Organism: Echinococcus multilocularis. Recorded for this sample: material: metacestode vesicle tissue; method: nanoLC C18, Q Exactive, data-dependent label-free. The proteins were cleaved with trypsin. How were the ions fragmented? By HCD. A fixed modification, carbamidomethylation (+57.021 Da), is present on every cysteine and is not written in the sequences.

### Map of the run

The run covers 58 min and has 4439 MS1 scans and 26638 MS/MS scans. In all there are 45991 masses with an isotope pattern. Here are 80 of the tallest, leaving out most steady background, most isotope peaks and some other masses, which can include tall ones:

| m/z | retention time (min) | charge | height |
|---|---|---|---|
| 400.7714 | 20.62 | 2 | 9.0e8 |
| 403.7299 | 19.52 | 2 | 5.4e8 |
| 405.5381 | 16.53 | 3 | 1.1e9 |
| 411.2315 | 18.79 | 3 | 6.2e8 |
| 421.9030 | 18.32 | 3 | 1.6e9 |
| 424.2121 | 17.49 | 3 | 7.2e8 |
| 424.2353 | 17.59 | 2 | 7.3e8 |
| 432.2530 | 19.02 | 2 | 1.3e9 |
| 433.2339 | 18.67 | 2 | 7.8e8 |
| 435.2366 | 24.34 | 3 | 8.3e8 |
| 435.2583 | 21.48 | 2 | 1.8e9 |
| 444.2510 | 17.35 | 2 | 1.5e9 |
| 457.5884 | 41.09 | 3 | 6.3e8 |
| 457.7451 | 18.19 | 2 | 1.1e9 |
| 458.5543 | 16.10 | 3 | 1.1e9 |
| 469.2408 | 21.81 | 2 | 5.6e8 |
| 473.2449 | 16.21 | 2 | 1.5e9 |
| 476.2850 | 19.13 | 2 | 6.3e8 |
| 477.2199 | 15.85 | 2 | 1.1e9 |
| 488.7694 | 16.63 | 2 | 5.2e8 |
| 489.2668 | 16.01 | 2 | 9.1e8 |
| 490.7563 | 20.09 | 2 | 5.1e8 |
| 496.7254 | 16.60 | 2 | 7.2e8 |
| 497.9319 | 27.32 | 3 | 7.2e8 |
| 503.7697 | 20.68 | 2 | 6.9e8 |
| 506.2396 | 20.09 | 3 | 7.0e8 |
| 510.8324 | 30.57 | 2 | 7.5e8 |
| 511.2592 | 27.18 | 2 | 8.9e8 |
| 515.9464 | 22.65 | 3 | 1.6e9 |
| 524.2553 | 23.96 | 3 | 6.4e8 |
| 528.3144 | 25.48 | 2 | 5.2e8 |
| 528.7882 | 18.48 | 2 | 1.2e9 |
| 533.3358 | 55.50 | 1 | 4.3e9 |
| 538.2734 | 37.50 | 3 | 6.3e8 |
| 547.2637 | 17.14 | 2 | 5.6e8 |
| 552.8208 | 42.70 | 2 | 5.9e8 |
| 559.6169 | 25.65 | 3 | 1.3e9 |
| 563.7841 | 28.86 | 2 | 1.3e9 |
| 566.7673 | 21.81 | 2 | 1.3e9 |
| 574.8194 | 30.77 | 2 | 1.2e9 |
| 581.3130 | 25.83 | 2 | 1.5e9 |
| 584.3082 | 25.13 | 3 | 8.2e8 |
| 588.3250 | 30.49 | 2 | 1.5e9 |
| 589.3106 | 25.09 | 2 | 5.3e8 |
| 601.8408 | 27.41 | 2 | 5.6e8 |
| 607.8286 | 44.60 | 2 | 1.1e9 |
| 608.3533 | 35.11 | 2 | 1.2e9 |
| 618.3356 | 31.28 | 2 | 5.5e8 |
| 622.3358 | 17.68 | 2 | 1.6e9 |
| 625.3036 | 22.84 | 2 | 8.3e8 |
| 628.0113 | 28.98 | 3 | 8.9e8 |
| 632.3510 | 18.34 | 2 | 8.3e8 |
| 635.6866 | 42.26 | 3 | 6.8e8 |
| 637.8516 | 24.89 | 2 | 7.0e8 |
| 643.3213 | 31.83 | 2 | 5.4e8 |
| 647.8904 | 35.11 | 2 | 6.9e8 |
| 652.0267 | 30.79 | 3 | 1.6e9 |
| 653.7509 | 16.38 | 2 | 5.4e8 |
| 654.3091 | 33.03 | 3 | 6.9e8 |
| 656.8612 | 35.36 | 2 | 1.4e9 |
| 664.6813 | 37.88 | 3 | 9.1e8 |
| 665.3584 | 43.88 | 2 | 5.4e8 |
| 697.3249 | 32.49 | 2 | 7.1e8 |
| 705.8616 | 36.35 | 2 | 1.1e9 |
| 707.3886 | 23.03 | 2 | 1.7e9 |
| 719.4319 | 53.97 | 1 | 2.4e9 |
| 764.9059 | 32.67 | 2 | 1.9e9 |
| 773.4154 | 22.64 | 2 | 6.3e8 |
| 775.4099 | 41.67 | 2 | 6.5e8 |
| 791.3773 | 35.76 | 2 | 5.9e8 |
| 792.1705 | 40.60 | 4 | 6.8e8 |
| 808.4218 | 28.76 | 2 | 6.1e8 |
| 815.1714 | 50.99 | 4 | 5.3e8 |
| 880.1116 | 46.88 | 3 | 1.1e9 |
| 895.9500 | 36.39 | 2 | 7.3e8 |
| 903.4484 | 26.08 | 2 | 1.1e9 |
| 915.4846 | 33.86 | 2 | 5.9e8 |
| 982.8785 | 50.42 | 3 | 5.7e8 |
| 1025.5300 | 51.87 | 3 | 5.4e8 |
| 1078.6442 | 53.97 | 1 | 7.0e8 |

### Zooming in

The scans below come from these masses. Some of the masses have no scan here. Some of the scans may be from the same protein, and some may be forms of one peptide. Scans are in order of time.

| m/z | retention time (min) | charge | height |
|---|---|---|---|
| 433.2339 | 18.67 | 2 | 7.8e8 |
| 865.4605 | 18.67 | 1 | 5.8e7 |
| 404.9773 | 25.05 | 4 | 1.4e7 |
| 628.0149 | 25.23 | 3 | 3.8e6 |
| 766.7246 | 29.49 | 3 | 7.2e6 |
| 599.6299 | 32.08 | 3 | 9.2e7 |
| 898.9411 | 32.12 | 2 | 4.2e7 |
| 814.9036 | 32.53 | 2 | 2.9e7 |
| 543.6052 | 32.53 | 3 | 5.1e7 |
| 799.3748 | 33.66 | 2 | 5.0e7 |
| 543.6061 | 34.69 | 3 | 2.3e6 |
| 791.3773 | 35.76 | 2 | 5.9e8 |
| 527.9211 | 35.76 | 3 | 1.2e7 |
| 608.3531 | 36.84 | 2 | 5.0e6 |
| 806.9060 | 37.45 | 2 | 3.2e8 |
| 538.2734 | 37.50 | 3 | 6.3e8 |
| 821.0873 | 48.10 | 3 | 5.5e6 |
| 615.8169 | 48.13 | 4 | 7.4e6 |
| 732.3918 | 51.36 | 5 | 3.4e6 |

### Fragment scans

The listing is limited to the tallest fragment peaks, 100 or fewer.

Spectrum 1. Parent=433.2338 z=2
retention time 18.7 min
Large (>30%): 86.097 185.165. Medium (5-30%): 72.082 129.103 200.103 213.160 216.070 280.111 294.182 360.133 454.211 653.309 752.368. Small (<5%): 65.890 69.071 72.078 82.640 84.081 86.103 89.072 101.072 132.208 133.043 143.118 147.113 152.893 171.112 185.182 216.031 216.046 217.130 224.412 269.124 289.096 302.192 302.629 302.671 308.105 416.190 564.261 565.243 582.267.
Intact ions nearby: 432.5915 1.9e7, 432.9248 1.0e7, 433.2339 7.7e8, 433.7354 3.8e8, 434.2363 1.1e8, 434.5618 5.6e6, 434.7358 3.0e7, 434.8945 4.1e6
Peak identities: y1+ +K 147.113, y2+ +F 294.182, y3+ +C 454.211, y4+ +Q 582.267, y5+ +A 653.309, y6+ +V 752.368, b2+ +IV 213.160, y1-H2O+ 129.103, y4-H2O+ 564.261, y4-NH3+ 565.243, a2+ 185.165, int VA-CO 143.118, int VA 171.112, int AQ 200.103, int CF-CO 280.111, int QC 289.096, int CF 308.105, int AQC 360.133, imm(V) 72.082, imm(K-NH3) 84.081, imm(L/I) 86.097, imm(Q) 101.072, imm(C(cam)) 133.043
Candidate: IVAQCFK
Assignment confidence: 99%
Protein: Citrate synthase (EmuJ_001028500, A0A068YK77)

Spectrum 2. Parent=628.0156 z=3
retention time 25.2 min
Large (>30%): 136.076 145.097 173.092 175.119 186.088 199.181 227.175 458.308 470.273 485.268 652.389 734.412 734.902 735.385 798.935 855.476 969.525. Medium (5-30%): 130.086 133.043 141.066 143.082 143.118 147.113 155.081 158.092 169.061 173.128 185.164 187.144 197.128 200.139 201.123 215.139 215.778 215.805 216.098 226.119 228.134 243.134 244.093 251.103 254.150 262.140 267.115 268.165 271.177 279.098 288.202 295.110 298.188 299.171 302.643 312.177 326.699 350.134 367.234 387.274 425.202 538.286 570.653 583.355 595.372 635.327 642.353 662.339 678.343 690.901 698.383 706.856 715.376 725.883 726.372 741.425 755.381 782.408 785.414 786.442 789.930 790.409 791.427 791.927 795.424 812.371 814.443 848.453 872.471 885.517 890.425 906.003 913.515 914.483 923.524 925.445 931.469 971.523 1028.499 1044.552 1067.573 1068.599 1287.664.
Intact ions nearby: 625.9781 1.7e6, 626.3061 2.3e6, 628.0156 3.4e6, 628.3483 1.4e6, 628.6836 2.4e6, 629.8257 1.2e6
Peak identities: y1+ +R 175.119, y2+ +L 288.202, y3+ +V 387.274, y4+ +A 458.308, y5+ +H 595.372, y5++ 298.188, y6+ +G 652.389, y6++ 326.699, y8+ +GY 872.471, y9+ +P 969.525, y9++ 485.268, y10+ +V 1068.599, y13++ +GRV 690.901, y14++ +S 734.412, y15++ +E 798.935, y16++ +L 855.476, y16+++ 570.653, y17++ +T 906.003, b2+ +AT 173.092, b7+ 715.376, b8+ +V 814.443, b9+ +V 913.515, b11+ +PG 1067.573, b13+ +YG 1287.664, y1-NH3+ 158.092, y2-NH3+ 271.177, y15-H2O++ 789.930, b2-H2O+ 155.081, b3-H2O+ 268.165, b13-H2O++ 635.327, a2+ 145.097, a9+ 885.517, int TL-CO 187.144, int VP 197.128, int TL 215.139, int LE 243.134, int VPG 254.150, imm(Y) 136.076
Candidate: ATLESGRVVPGYGHAVLR
Assignment confidence: 99%
Protein: Citrate synthase (EmuJ_001028500, A0A068YK77)

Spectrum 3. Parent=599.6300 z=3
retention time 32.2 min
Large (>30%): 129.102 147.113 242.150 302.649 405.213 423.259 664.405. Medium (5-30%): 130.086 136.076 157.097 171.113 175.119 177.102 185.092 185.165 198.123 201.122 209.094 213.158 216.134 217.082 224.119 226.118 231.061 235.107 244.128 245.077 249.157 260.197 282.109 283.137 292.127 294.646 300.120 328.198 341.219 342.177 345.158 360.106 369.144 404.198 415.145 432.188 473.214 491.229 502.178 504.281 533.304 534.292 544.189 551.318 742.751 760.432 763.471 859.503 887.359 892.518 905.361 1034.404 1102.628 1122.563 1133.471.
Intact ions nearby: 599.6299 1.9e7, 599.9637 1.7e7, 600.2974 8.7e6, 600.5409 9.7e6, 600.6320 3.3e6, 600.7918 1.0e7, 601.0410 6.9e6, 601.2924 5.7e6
Peak identities: y1+ +K 147.113, y2+ +I 260.197, y3+ +Y 423.259, y4+ +Q 551.318, y5+ +L 664.405, y6+ +V 763.471, y7+ +E 892.518, y8++ +D 504.281, y9+ +D 1122.563, b2+ +SK 216.134, b4+ +GM 404.198, b5+ +S 491.229, b6++ +P 294.646, b9+ +SDD 905.361, b10+ +E 1034.404, b11+ +V 1133.471, y1-H2O+ 129.102, y1-NH3+ 130.086, y4-NH3+ 534.292, b2-H2O+ 198.123, b5-H2O+ 473.214, b9-H2O+ 887.359, int SP-CO 157.097, int SP 185.092, int VL-CO 185.165, int VL 213.158, int DE-CO 217.082, int DD 231.061, int LQ 242.150, int DE 245.077, int PSD-H2O 282.109, int QY 292.127, int PSD 300.120, int VLQ 341.219, int DDE 360.106, int LQY 405.213, int PSDD 415.145, int PSDDE 544.189, imm(Y) 136.076
Candidate: SKGMSPSDDEVLQYIK
Assignment confidence: 99%
Protein: Citrate synthase (EmuJ_001028500, A0A068YK77)

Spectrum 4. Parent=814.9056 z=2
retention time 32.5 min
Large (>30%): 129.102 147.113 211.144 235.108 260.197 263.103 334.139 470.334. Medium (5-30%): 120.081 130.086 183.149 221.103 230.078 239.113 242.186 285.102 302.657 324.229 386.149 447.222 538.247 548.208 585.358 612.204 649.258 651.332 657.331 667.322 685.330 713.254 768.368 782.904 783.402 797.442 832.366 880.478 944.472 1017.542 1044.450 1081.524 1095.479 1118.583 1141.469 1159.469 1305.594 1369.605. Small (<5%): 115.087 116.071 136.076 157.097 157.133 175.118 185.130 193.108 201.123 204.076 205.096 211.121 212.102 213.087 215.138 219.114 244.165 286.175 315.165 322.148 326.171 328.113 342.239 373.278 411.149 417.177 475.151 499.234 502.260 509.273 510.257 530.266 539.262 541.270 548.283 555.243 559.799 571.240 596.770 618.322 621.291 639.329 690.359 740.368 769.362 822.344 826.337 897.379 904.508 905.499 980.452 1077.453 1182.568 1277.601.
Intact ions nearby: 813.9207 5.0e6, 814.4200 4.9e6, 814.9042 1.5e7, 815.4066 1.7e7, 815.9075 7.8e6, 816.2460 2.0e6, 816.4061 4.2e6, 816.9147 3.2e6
Peak identities: y1+ +K 147.113, y2+ +I 260.197, y3+ +L 373.278, y4+ +P 470.334, y5+ +D 585.358, y7+ +PD 797.442, y8+ +M(+15.99) 944.472, y9+ +H 1081.524, y9++ 541.270, y10+ +T 1182.568, b2+ +DF 263.103, b3+ +A 334.139, b4+ +L 447.222, b6+ +TH 685.330, b7+ +M(+15.99) 832.366, b9+ +PD 1044.450, b10+ +D 1159.469, b12+ +PL 1369.605, y1-H2O+ 129.102, y1-NH3+ 130.086, y2-H2O+ 242.186, y8-CH4SO+ 880.478, y9-CH4SO+ 1017.542, y9-CH4SO++ 509.273, y10-CH4SO+ 1118.583, y11-H2O++ 639.329, b5-H2O+ 530.266, b6-H2O+ 667.322, b7-CH4SO+ 768.368, b9-CH4SO+ 980.452, b10-CH4SO+ 1095.479, b10-H2O+ 1141.469, b10-H2O++ 571.240, a2+ 235.108, a6+ 657.331, precursor-CH4SO++ 782.904, int AL-CO 157.133, int PL-CO 183.149, int AL 185.130, int TH-CO 211.121, int PL 211.144, int PD 213.087, int LT 215.138, int FA 219.114, int TH-H2O 221.103, int TH 239.113, int HM(+15.99) 285.102, int ALT 286.175, int PLI 324.229, int DPL 326.171, int PDD 328.113, int THM(+15.99) 386.149, int M(+15.99)PDD 475.151, int LTHM(+15.99) 499.234, int PDDPL 538.247, int PDDPLI 651.332, imm(F) 120.081, precursor-CH4SO++ isotope 783.402
Candidate: DFALTHM(+15.99)PDDPLIK
Assignment confidence: 99%
Protein: Citrate synthase (EmuJ_001028500, A0A068YK77)

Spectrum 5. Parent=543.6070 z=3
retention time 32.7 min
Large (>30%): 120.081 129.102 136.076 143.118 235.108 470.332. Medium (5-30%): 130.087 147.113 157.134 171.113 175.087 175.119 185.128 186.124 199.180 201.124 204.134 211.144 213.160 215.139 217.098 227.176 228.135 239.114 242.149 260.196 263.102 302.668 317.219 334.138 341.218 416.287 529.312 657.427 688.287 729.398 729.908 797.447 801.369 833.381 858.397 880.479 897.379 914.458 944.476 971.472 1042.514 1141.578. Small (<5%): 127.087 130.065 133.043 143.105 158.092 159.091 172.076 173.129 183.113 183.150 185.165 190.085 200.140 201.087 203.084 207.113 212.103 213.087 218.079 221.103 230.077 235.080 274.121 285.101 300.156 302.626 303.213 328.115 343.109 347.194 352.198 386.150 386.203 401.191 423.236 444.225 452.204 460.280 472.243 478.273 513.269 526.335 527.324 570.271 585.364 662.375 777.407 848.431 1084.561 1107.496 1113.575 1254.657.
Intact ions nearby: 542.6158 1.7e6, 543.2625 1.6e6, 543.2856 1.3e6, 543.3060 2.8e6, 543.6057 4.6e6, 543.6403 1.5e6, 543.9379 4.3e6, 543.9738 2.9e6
The same neutral mass as scan 4, in a different charge state and at about the same time. Shared peaks include that scan's b2+, b3+, y1+, y2+, y4+, y5+, y7+ and y8+.
Peak identities: y1+ +K 147.113, y2+ +I 260.196, y4+ +PL 470.332, y5+ +D 585.364, y7+ +PD 797.447, y8+ +M(+15.99) 944.476, b2+ +DF 263.102, b3+ +A 334.138, y1-H2O+ 129.102, y1-NH3+ 130.087, y8-CH4SO+ 880.479, a2+ 235.108, int PDD 328.115, int LTH 352.198, int THM(+15.99) 386.150, int ALTH 423.236, imm(F) 120.081
Candidate: DFALTHM(+15.99)PDDPLIK
Assignment confidence: 99%
Protein: Citrate synthase (EmuJ_001028500, A0A068YK77)
Looks chimeric with: GLGTREEDIIQVIGK/3 at m/z 543.31, with b2+ 171.113, y2+ 204.134, b3+ 228.135, y3+ 317.219, y4+ 416.287, y6+ 657.427, b8+ 858.397, b9+ 971.472, b10+ 1084.561

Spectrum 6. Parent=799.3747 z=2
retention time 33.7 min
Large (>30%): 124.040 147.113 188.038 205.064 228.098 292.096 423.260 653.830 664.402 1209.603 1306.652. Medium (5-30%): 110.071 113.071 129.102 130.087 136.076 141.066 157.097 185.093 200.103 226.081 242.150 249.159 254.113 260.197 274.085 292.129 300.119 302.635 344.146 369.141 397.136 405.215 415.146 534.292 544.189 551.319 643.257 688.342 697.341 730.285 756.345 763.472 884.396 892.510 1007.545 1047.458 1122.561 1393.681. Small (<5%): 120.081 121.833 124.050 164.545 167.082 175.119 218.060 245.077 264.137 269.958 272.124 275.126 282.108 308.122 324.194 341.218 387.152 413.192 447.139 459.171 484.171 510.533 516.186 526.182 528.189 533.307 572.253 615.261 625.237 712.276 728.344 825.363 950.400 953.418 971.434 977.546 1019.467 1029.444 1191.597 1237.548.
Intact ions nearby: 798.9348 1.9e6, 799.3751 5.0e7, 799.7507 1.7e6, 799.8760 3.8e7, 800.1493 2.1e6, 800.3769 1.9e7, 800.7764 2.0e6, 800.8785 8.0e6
Against scan 3, this peptide measures about 199.13 Da lighter. The peaks in common include that scan's y1+, y2+, y3+, y4+, y5+, y6+, y7+ and y9+. Moved by the same mass: that scan's b4+ to 205.064 (b2+ here), b5+ to 292.096 (b3+ here).
Peak identities: y1+ +K 147.113, y2+ +I 260.197, y3+ +Y 423.260, y4+ +Q 551.319, y5+ +L 664.402, y6+ +V 763.472, y7+ +E 892.510, y8+ +D 1007.545, y9+ +D 1122.561, y10+ +S 1209.603, y11+ +P 1306.652, y11++ 653.830, y12+ +S 1393.681, y12++ 697.341, b2+ +GM(+15.99) 205.064, b3+ +S 292.096, y1-H2O+ 129.102, y1-NH3+ 130.087, y4-H2O+ 533.307, y4-NH3+ 534.292, y10-H2O+ 1191.597, y12-H2O++ 688.342, b2-CH4SO+ 141.066, b3-CH4SO+ 228.098, b3-H2O+ 274.085, int SP-CO 157.097, int SP-H2O 167.082, int SP 185.093, int LQ 242.150, int DE 245.077, int SPS-H2O 254.113, int SPS 272.124, int PSD-H2O 282.108, int QY 292.129, int PSD 300.119, int VLQ 341.218, int DEV 344.146, int SPSD 387.152, int LQY 405.215, int PSDD 415.146, int SDDE 447.139, int DDEV 459.171, int PSDDE 544.189, int PSDDEV 643.257, imm(Y) 136.076
Candidate: GM(+15.99)SPSDDEVLQYIK
Assignment confidence: 99%
Protein: Citrate synthase (EmuJ_001028500, A0A068YK77)

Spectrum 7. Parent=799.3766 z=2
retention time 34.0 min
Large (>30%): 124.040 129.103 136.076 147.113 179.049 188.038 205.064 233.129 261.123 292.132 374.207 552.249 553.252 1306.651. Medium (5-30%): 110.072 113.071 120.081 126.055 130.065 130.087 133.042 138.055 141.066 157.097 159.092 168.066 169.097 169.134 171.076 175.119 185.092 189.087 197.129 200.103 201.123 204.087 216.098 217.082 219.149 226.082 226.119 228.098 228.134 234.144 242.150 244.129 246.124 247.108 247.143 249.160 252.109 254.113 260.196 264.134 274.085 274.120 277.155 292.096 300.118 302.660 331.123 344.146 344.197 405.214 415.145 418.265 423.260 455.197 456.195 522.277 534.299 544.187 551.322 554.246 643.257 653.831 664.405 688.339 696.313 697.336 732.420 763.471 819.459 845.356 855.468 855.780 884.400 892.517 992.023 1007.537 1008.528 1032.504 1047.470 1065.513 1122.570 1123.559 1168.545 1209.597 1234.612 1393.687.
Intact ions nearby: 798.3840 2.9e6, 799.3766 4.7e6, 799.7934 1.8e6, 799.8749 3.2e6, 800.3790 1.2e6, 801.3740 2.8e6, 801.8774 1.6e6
Same precursor as scan 6 and at about the same time. The peaks in common include scan 6's y6+, y7+, y8+, y9+, y10+, y11+, y11++ and y12+.
Peak identities: y1+ +K 147.113, y2+ +I 260.196, y3+ +Y 423.260, y4+ +Q 551.322, y5+ +L 664.405, y6+ +V 763.471, y7+ +E 892.517, y8+ +D 1007.537, y9+ +D 1122.570, y10+ +S 1209.597, y11+ +P 1306.651, y11++ 653.831, y12+ +S 1393.687, b2+ +GM(+15.99) 205.064, b3+ +S 292.096, y1-H2O+ 129.103, y1-NH3+ 130.087, y4-NH3+ 534.299, y12-H2O++ 688.339, b2-CH4SO+ 141.066, b3-CH4SO+ 228.098, b3-H2O+ 274.085, int PSD 300.118, int DEV 344.146, int LQY 405.214, int PSDD 415.145, int PSDDE 544.187, int PSDDEV 643.257, imm(Y) 136.076
Candidate: GM(+15.99)SPSDDEVLQYIK
Assignment confidence: 99%
Protein: Citrate synthase (EmuJ_001028500, A0A068YK77)

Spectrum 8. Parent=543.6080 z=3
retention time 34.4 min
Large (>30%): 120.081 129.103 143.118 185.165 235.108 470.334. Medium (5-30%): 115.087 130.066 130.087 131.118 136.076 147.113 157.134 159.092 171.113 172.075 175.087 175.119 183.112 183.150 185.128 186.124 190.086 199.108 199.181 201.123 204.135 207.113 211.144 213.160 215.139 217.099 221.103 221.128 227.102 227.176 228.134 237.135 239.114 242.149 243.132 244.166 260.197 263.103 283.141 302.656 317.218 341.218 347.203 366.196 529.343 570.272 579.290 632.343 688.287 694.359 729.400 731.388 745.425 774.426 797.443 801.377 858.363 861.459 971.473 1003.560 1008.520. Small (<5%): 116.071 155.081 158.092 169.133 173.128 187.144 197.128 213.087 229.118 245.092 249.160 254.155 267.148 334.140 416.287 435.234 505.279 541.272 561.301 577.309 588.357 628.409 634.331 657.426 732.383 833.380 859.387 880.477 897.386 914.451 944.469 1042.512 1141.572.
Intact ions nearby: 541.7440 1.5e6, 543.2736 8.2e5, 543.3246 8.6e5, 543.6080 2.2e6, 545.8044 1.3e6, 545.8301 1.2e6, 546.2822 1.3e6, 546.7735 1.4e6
Same precursor as scan 5, but 2 min later. Shared peaks include scan 5's b2+, b3+, y1+, y2+, y4+, y7+ and y8+.
Peak identities: y1+ +K 147.113, y2+ +I 260.197, y3++ +L 187.144, y4+ +P 470.334, y7+ +PDD 797.443, y8+ +M(+15.99) 944.469, y9++ +H 541.272, b2+ +DF 263.103, b3+ +A 334.140, y1-H2O+ 129.103, y1-NH3+ 130.087, y8-CH4SO+ 880.477, b2-H2O+ 245.092, a2+ 235.108, imm(F) 120.081
Candidate: DFALTHM(+15.99)PDDPLIK
Assignment confidence: 90%
Protein: Citrate synthase (EmuJ_001028500, A0A068YK77)

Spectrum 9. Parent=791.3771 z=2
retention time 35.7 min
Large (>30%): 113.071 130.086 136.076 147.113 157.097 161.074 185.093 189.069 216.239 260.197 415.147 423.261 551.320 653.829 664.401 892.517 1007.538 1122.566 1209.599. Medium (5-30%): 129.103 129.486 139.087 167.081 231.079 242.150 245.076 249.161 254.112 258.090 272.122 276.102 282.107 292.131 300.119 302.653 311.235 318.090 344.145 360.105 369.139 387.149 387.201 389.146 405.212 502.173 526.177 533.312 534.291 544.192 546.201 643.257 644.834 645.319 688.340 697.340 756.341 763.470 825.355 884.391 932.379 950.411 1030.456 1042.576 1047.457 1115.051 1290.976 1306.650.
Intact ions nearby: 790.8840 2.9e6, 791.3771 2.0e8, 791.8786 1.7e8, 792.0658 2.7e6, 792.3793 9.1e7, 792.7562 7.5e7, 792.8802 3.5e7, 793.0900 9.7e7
Relative to scan 6, the neutral mass is about 16.00 Da lighter. Shared peaks include scan 6's y6+, y7+, y8+, y9+, y10+, y11+, y11++ and y12++. Moved by the same mass: that scan's b2+ to 189.069, b3+ to 276.102.
Peak identities: y1+ +K 147.113, y2+ +I 260.197, y3+ +Y 423.261, y4+ +Q 551.320, y5+ +L 664.401, y6+ +V 763.470, y7+ +E 892.517, y8+ +D 1007.538, y9+ +D 1122.566, y10+ +S 1209.599, y11+ +P 1306.650, y11++ 653.829, y12++ +S 697.340, b2+ +GM 189.069, b3+ +S 276.102, y1-H2O+ 129.103, y1-NH3+ 130.086, y4-H2O+ 533.312, y4-NH3+ 534.291, y11-NH3++ 645.319, y12-H2O++ 688.340, b3-H2O+ 258.090, a2+ 161.074, int SP-CO 157.097, int SP-H2O 167.081, int SP 185.093, int LQ 242.150, int DE 245.076, int SPS-H2O 254.112, int SPS 272.122, int PSD-H2O 282.107, int QY 292.131, int PSD 300.119, int SDD 318.090, int DEV 344.145, int DDE 360.105, int SPSD 387.149, int LQY 405.212, int PSDD 415.147, int PSDDE 544.192, int PSDDEV 643.257, imm(Y) 136.076
Candidate: GMSPSDDEVLQYIK
Assignment confidence: 99%
Protein: Citrate synthase (EmuJ_001028500, A0A068YK77)

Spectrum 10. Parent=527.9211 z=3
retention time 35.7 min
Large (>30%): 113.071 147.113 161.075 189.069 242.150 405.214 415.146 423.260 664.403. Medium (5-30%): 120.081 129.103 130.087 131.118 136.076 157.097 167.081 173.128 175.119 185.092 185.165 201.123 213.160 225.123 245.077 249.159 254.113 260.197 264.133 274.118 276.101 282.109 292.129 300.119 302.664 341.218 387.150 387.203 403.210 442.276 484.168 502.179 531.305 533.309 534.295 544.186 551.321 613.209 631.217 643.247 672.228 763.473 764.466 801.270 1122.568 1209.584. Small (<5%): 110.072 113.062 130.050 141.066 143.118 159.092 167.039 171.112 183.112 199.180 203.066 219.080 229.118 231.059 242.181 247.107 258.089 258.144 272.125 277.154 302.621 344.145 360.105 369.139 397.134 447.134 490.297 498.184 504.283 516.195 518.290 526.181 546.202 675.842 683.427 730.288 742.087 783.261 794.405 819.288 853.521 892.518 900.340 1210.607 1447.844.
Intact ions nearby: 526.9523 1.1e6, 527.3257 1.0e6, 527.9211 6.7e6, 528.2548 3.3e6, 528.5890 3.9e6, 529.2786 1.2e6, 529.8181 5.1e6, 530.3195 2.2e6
The same neutral mass as scan 9, in a different charge state and at about the same time. Recurring here: that scan's y1+, y2+, y3+, y4+, y5+, y6+, y7+ and y9+.
Peak identities: y1+ +K 147.113, y2+ +I 260.197, y3+ +Y 423.260, y4+ +Q 551.321, y5+ +L 664.403, y6+ +V 763.473, y7+ +E 892.518, y9+ +DD 1122.568, b2+ +GM 189.069, b3+ +S 276.101, b8+ 819.288, y1-H2O+ 129.103, y1-NH3+ 130.087, y4-H2O+ 533.309, y4-NH3+ 534.295, b3-H2O+ 258.089, b7-H2O+ 672.228, b8-H2O+ 801.270, b9-H2O+ 900.340, a2+ 161.075, int SPS-H2O 254.113, int SPS 272.125, int PSD-H2O 282.109, int PSD 300.119, int VLQ 341.218, int DEV 344.145, int DDE 360.105, int SPSD 387.150, int LQY 405.214, int PSDD 415.146, int SDDE 447.134, int VLQY 504.283, int PSDDE 544.186, imm(Y) 136.076
Candidate: GMSPSDDEVLQYIK
Assignment confidence: 99%
Protein: Citrate synthase (EmuJ_001028500, A0A068YK77)

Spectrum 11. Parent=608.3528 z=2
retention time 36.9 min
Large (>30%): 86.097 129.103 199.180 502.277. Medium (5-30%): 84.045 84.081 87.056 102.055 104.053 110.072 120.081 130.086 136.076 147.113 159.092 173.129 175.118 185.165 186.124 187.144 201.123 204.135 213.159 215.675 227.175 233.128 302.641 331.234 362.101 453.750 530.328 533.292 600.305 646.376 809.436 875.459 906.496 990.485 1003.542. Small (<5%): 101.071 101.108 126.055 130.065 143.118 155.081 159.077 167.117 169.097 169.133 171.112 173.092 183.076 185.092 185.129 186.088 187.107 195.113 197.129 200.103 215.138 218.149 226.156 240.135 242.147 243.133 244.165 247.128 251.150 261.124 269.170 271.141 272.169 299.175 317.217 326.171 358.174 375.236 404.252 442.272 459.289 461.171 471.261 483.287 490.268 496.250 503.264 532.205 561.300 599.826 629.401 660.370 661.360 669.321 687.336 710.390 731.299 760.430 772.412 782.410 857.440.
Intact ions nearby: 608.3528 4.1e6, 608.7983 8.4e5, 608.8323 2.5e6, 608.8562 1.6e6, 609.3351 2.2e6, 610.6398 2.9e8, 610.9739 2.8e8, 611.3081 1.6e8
Peak identities: y1+ +K 147.113, y2+ +G 204.135, y3+ +L 317.217, y4+ +S 404.252, y5+ +E 533.292, y6+ +L 646.376, y7+ +Y 809.436, y8+ +P 906.496, y8++ 453.750, y9+ +P 1003.542, y9++ 502.277, b2+ +LV 213.159, y1-H2O+ 129.103, y1-NH3+ 130.086, y2-H2O+ 186.124, y2-NH3+ 187.107, a2+ 185.165, int LG-CO 143.118, int PP-CO 167.117, int VP-CO 169.133, int LG 171.112, int SL-CO 173.129, int PP 195.113, int VP 197.129, int SL 201.123, int LE-CO 215.138, int PY-CO 233.128, int LE 243.133, int PY 261.124, int PPY 358.174, int PPYL 471.261, int PPYLE 600.305, imm(E-H2O) 84.045, imm(K-NH3) 84.081, imm(L/I) 86.097, imm(K) 101.108, imm(E) 102.055, imm(Y) 136.076
Candidate: LVPPYLESLGK
Assignment confidence: 99%
Protein: Citrate synthase (EmuJ_001028500, A0A068YK77)
Looks chimeric with: LIDDMVAQALK/2 at m/z 608.83, with b2+ 227.175, y3+ 331.234, y4+ 459.289, y5+ 530.328, y6+ 629.401, b6+ 687.336, y8+ 875.459, y9+ 990.485

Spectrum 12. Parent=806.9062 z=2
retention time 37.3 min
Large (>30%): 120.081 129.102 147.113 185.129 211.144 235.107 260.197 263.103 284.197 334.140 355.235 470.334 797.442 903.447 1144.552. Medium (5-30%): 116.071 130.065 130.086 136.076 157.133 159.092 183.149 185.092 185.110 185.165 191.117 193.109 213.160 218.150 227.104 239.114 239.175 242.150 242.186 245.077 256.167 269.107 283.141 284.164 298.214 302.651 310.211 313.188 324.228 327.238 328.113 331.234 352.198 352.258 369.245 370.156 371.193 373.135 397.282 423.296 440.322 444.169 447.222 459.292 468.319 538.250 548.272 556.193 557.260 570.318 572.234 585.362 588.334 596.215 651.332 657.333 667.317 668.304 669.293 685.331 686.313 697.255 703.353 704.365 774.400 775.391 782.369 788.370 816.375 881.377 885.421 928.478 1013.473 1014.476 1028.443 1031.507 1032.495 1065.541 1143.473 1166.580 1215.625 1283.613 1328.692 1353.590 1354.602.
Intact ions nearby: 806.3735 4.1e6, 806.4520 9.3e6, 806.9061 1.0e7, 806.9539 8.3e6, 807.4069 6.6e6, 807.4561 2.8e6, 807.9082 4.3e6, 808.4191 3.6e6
Against scan 4, the neutral mass is about 16.00 Da lighter. Shared peaks include scan 4's b3+, b4+, b6+, y1+, y2+, y4+, y5+ and y7+. Moved by the same mass: scan 4's b7+ to 816.375, b9+ to 1028.443, b10+ to 1143.473, y8+ to 928.478, y9+ to 1065.541.
Peak identities: y1+ +K 147.113, y2+ +I 260.197, y4+ +PL 470.334, y5+ +D 585.362, y7+ +PD 797.442, y8+ +M 928.478, y9+ +H 1065.541, y10+ +T 1166.580, b2+ +DF 263.103, b3+ +A 334.140, b4+ +L 447.222, b5+ +T 548.272, b6+ +H 685.331, b7+ +M 816.375, b9+ +PD 1028.443, b10+ +D 1143.473, b10++ 572.234, y1-H2O+ 129.102, y1-NH3+ 130.086, y2-H2O+ 242.186, b6-H2O+ 667.317, b12-H2O++ 668.304, a2+ 235.107, a6+ 657.333, int PLI 324.228, int PDD 328.113, int LTH 352.198, int THM 370.156, int PDDPL 538.250, int PDDPLI 651.332, imm(F) 120.081
Candidate: DFALTHMPDDPLIK
Assignment confidence: 99%
Protein: Citrate synthase (EmuJ_001028500, A0A068YK77)
Looks chimeric with: LAVLALQEADEQLAK/2 at m/z 806.45, with b2+ 185.129, y2+ 218.150, b3+ 284.197, y3+ 331.234, b4+ 397.282, y4+ 459.292, b5+ 468.319, y5+ 588.334, y7+ 774.400, y8+ 903.447, y9+ 1031.507, y11+ 1215.625

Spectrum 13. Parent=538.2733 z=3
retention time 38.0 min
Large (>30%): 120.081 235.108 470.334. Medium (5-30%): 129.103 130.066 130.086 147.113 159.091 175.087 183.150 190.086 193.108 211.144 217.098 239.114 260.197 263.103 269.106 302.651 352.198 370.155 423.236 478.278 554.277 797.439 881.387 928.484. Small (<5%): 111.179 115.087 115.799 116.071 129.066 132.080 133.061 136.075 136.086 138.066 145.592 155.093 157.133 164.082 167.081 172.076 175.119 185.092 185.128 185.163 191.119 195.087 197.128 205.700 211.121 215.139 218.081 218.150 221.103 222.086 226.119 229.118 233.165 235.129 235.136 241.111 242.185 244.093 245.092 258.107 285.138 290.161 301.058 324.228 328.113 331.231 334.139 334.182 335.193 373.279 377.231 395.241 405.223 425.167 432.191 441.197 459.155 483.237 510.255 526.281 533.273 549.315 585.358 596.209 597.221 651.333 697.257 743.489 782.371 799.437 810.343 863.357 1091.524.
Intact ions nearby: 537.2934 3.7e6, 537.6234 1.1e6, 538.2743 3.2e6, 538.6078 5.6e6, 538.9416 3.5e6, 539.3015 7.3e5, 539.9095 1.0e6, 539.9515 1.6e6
Same neutral mass as scan 12, at another charge. The peaks in common include scan 12's b2+, b3+, y1+, y2+, y4+, y5+, y7+ and y8+.
Peak identities: y1+ +K 147.113, y2+ +I 260.197, y3+ +L 373.279, y4+ +P 470.334, y5+ +D 585.358, y7+ +PD 797.439, y8+ +M 928.484, y9++ +H 533.273, b2+ +DF 263.103, b3+ +A 334.139, y1-H2O+ 129.103, y1-NH3+ 130.086, y2-H2O+ 242.185, b2-H2O+ 245.092, a2+ 235.108, int AL-CO 157.133, int PL-CO 183.150, int AL 185.128, int LT-H2O 197.128, int TH-CO 211.121, int PL 211.144, int LT 215.139, int TH-H2O 221.103, int TH 239.114, int HM-CO 241.111, int HM 269.106, int PLI 324.228, int PDD 328.113, int LTH 352.198, int THM 370.155, int ALTH 423.236, int PDDP 425.167, int DDPL 441.197, int MPDD 459.155, int LTHM 483.237, int PDDPLI 651.333, imm(F) 120.081
Candidate: DFALTHMPDDPLIK
Assignment confidence: 99%
Protein: Citrate synthase (EmuJ_001028500, A0A068YK77)

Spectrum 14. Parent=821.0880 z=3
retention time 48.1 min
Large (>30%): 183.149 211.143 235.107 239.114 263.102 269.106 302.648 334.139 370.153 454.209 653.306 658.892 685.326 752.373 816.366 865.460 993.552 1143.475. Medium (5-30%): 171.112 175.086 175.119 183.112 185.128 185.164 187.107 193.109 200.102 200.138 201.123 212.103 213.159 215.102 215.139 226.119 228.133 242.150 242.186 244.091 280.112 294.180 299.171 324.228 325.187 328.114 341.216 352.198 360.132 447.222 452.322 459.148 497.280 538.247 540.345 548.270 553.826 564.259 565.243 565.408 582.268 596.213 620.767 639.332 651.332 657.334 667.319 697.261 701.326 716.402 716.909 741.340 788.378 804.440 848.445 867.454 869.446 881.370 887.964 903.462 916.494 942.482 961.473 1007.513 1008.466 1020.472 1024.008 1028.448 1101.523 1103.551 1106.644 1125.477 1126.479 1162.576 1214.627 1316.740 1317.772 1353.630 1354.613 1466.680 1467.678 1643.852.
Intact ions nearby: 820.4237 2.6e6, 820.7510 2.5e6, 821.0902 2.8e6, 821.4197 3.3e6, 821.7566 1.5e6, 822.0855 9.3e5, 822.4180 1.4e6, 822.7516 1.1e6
Peak identities: y2+ +FK 294.180, y3+ +C 454.209, y4+ +Q 582.268, y5+ +A 653.306, y6+ +V 752.373, y7+ +I 865.460, y8+ +K 993.552, y8++ 497.280, y9+ +I 1106.644, y9++ 553.826, y11++ +PL 658.892, y12++ +D 716.402, y15++ +MPD 887.964, b2+ +DF 263.102, b3+ +A 334.139, b4+ +L 447.222, b5+ +T 548.270, b6+ +H 685.326, b7+ +M 816.366, b9+ +PD 1028.448, b10+ +D 1143.475, b11++ +P 620.767, b13+ +LI 1466.680, y4-H2O+ 564.259, y4-NH3+ 565.243, b6-H2O+ 667.319, b10-H2O+ 1125.477, a2+ 235.107, a6+ 657.334, a7+ 788.378, int VA 171.112, int PL-CO 183.149, int AL 185.128, int IV-CO 185.164, int AQ 200.102, int PL 211.143, int IV 213.159, int LT 215.139, int TH 239.114, int IK 242.186, int HM 269.106, int VAQ 299.171, int PLI 324.228, int PDD 328.114, int LTH 352.198, int AQC 360.132, int THM 370.153, int PLIK 452.322, int PDDPL 538.247, int PLIKI 565.408, int PDDPLI 651.332, y12++ isotope 716.909, b10-H2O+ isotope 1126.479, b13+ isotope 1467.678
Candidate: DFALTHMPDDPLIKIVAQCFK isolated at M+2
Assignment confidence: 99%
Protein: Citrate synthase (EmuJ_001028500, A0A068YK77)

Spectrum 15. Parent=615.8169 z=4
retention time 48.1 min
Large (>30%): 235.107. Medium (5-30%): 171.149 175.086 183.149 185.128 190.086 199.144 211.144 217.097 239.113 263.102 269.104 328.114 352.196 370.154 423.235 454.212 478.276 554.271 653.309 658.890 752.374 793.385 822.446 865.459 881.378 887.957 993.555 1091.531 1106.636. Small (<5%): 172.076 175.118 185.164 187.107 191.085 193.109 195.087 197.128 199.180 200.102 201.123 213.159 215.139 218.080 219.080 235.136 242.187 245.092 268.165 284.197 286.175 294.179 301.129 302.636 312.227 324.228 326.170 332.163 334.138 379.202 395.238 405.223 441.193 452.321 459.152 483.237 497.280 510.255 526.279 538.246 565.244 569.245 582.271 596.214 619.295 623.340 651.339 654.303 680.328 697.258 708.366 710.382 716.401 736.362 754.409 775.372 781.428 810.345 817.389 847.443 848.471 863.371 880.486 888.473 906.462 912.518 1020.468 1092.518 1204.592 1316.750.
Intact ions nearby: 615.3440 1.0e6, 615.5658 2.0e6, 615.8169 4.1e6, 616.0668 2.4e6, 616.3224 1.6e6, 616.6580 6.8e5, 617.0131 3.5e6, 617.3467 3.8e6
Peak identities: y2+ +FK 294.179, y3+ +C 454.212, y4+ +Q 582.271, y5+ +A 653.309, y6+ +V 752.374, y7+ +I 865.459, y8+ +K 993.555, y8++ 497.280, y9+ +I 1106.636, y11+ +PL 1316.750, y11++ 658.890, y12++ +D 716.401, y14++ +PD 822.446, y15++ +M 887.957, b2+ +DF 263.102, b3+ +A 334.138, y4-NH3+ 565.244, b2-H2O+ 245.092, a2+ 235.107, int PL-CO 183.149, int AL 185.128, int IV-CO 185.164, int LT-H2O 197.128, int AQ 200.102, int PL 211.144, int IV 213.159, int LT 215.139, int TH 239.113, int IK 242.187, int ALT-H2O 268.165, int HM 269.104, int IVA 284.197, int ALT 286.175, int PLI 324.228, int DPL 326.170, int PDD 328.114, int LTH 352.196, int THM 370.154, int ALTH 423.235, int PLIK 452.321, int MPDD 459.152, int LTHM 483.237, int PDDPL 538.246
Candidate: DFALTHMPDDPLIKIVAQCFK isolated at M+1
Assignment confidence: 99%
Protein: Citrate synthase (EmuJ_001028500, A0A068YK77)

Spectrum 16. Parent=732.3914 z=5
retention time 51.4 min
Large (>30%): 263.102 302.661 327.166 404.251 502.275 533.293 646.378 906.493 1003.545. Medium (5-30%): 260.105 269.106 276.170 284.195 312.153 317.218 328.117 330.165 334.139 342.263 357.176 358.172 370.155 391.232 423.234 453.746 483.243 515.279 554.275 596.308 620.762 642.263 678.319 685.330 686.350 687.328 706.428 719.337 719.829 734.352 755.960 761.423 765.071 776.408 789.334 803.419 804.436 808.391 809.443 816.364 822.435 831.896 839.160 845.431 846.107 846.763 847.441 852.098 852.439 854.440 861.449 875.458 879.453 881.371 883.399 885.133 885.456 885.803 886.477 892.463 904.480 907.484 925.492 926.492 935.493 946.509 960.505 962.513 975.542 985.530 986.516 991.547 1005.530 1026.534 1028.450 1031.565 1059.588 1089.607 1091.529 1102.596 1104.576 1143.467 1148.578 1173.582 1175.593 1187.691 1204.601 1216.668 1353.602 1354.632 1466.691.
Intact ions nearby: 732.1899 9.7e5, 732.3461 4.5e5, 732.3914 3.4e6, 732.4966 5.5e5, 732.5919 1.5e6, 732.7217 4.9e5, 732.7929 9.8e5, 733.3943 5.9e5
Peak identities: y3+ +LGK 317.218, y4+ +S 404.251, y5+ +E 533.293, y6+ +L 646.378, y7+ +Y 809.443, y8+ +P 906.493, y8++ 453.746, y9+ +P 1003.545, y9++ 502.275, y10+ +V 1102.596, y16++ 925.492, y18++ +IV 1031.565, b2+ +DF 263.102, b3+ +A 334.139, b6+ +LTH 685.330, b7+ +M 816.364, b9+ +PD 1028.450, b10+ +D 1143.467, b11++ +P 620.762, b12+ +L 1353.602, b13+ +I 1466.691, b15++ +KI 854.440, b22+++ 852.098, b23+++ +V 885.133, y5-H2O+ 515.279, y9-H2O+ 985.530, y9-NH3+ 986.516, b15-H2O++ 845.431, b20-NH3++ 1148.578, int HM 269.106, int FK 276.170, int IVA 284.195, int LES-H2O 312.153, int LES 330.165, int PPY 358.172, int THM 370.155, int ALTH 423.234, b22+++ isotope 852.439
Candidate: DFALTHMPDDPLIKIVAQCFKLVPPYLESLGK isolated at M+2
Assignment confidence: 99%
Protein: Citrate synthase (EmuJ_001028500, A0A068YK77)

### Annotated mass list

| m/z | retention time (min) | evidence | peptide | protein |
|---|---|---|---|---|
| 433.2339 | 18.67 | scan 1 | IVAQCFK | Citrate synthase (A0A068YK77) |
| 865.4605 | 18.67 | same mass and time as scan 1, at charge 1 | IVAQCFK | Citrate synthase (A0A068YK77) |
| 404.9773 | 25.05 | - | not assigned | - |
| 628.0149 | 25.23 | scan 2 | ATLESGRVVPGYGHAVLR | Citrate synthase (A0A068YK77) |
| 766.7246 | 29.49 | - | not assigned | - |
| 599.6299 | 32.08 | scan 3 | SKGMSPSDDEVLQYIK | Citrate synthase (A0A068YK77) |
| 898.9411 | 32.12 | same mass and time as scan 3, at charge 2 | SKGMSPSDDEVLQYIK | Citrate synthase (A0A068YK77) |
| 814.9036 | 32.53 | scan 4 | DFALTHM(+15.99)PDDPLIK | Citrate synthase (A0A068YK77) |
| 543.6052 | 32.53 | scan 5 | DFALTHM(+15.99)PDDPLIK | Citrate synthase (A0A068YK77) |
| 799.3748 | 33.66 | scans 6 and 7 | GM(+15.99)SPSDDEVLQYIK | Citrate synthase (A0A068YK77) |
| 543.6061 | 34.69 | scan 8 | DFALTHM(+15.99)PDDPLIK | Citrate synthase (A0A068YK77) |
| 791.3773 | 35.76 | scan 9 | GMSPSDDEVLQYIK | Citrate synthase (A0A068YK77) |
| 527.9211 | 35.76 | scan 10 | GMSPSDDEVLQYIK | Citrate synthase (A0A068YK77) |
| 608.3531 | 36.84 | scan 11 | LVPPYLESLGK | Citrate synthase (A0A068YK77) |
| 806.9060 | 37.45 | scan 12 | DFALTHMPDDPLIK | Citrate synthase (A0A068YK77) |
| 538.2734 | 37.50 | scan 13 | DFALTHMPDDPLIK | Citrate synthase (A0A068YK77) |
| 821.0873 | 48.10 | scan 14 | DFALTHMPDDPLIKIVAQCFK isolated at M+2 | Citrate synthase (A0A068YK77) |
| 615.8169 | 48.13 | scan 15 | DFALTHMPDDPLIKIVAQCFK isolated at M+1 | Citrate synthase (A0A068YK77) |
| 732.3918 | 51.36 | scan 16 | DFALTHMPDDPLIKIVAQCFKLVPPYLESLGK isolated at M+2 | Citrate synthase (A0A068YK77) |

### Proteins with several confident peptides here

- Scans 1, 2, 3, 4, 5, 6, 7, 8, 9, 10, 11, 12, 13, 14, 15 and 16: 8 peptides of Citrate synthase (EmuJ_001028500, A0A068YK77). These scans cover residues 319-352 and 363-394 of its 465 residues.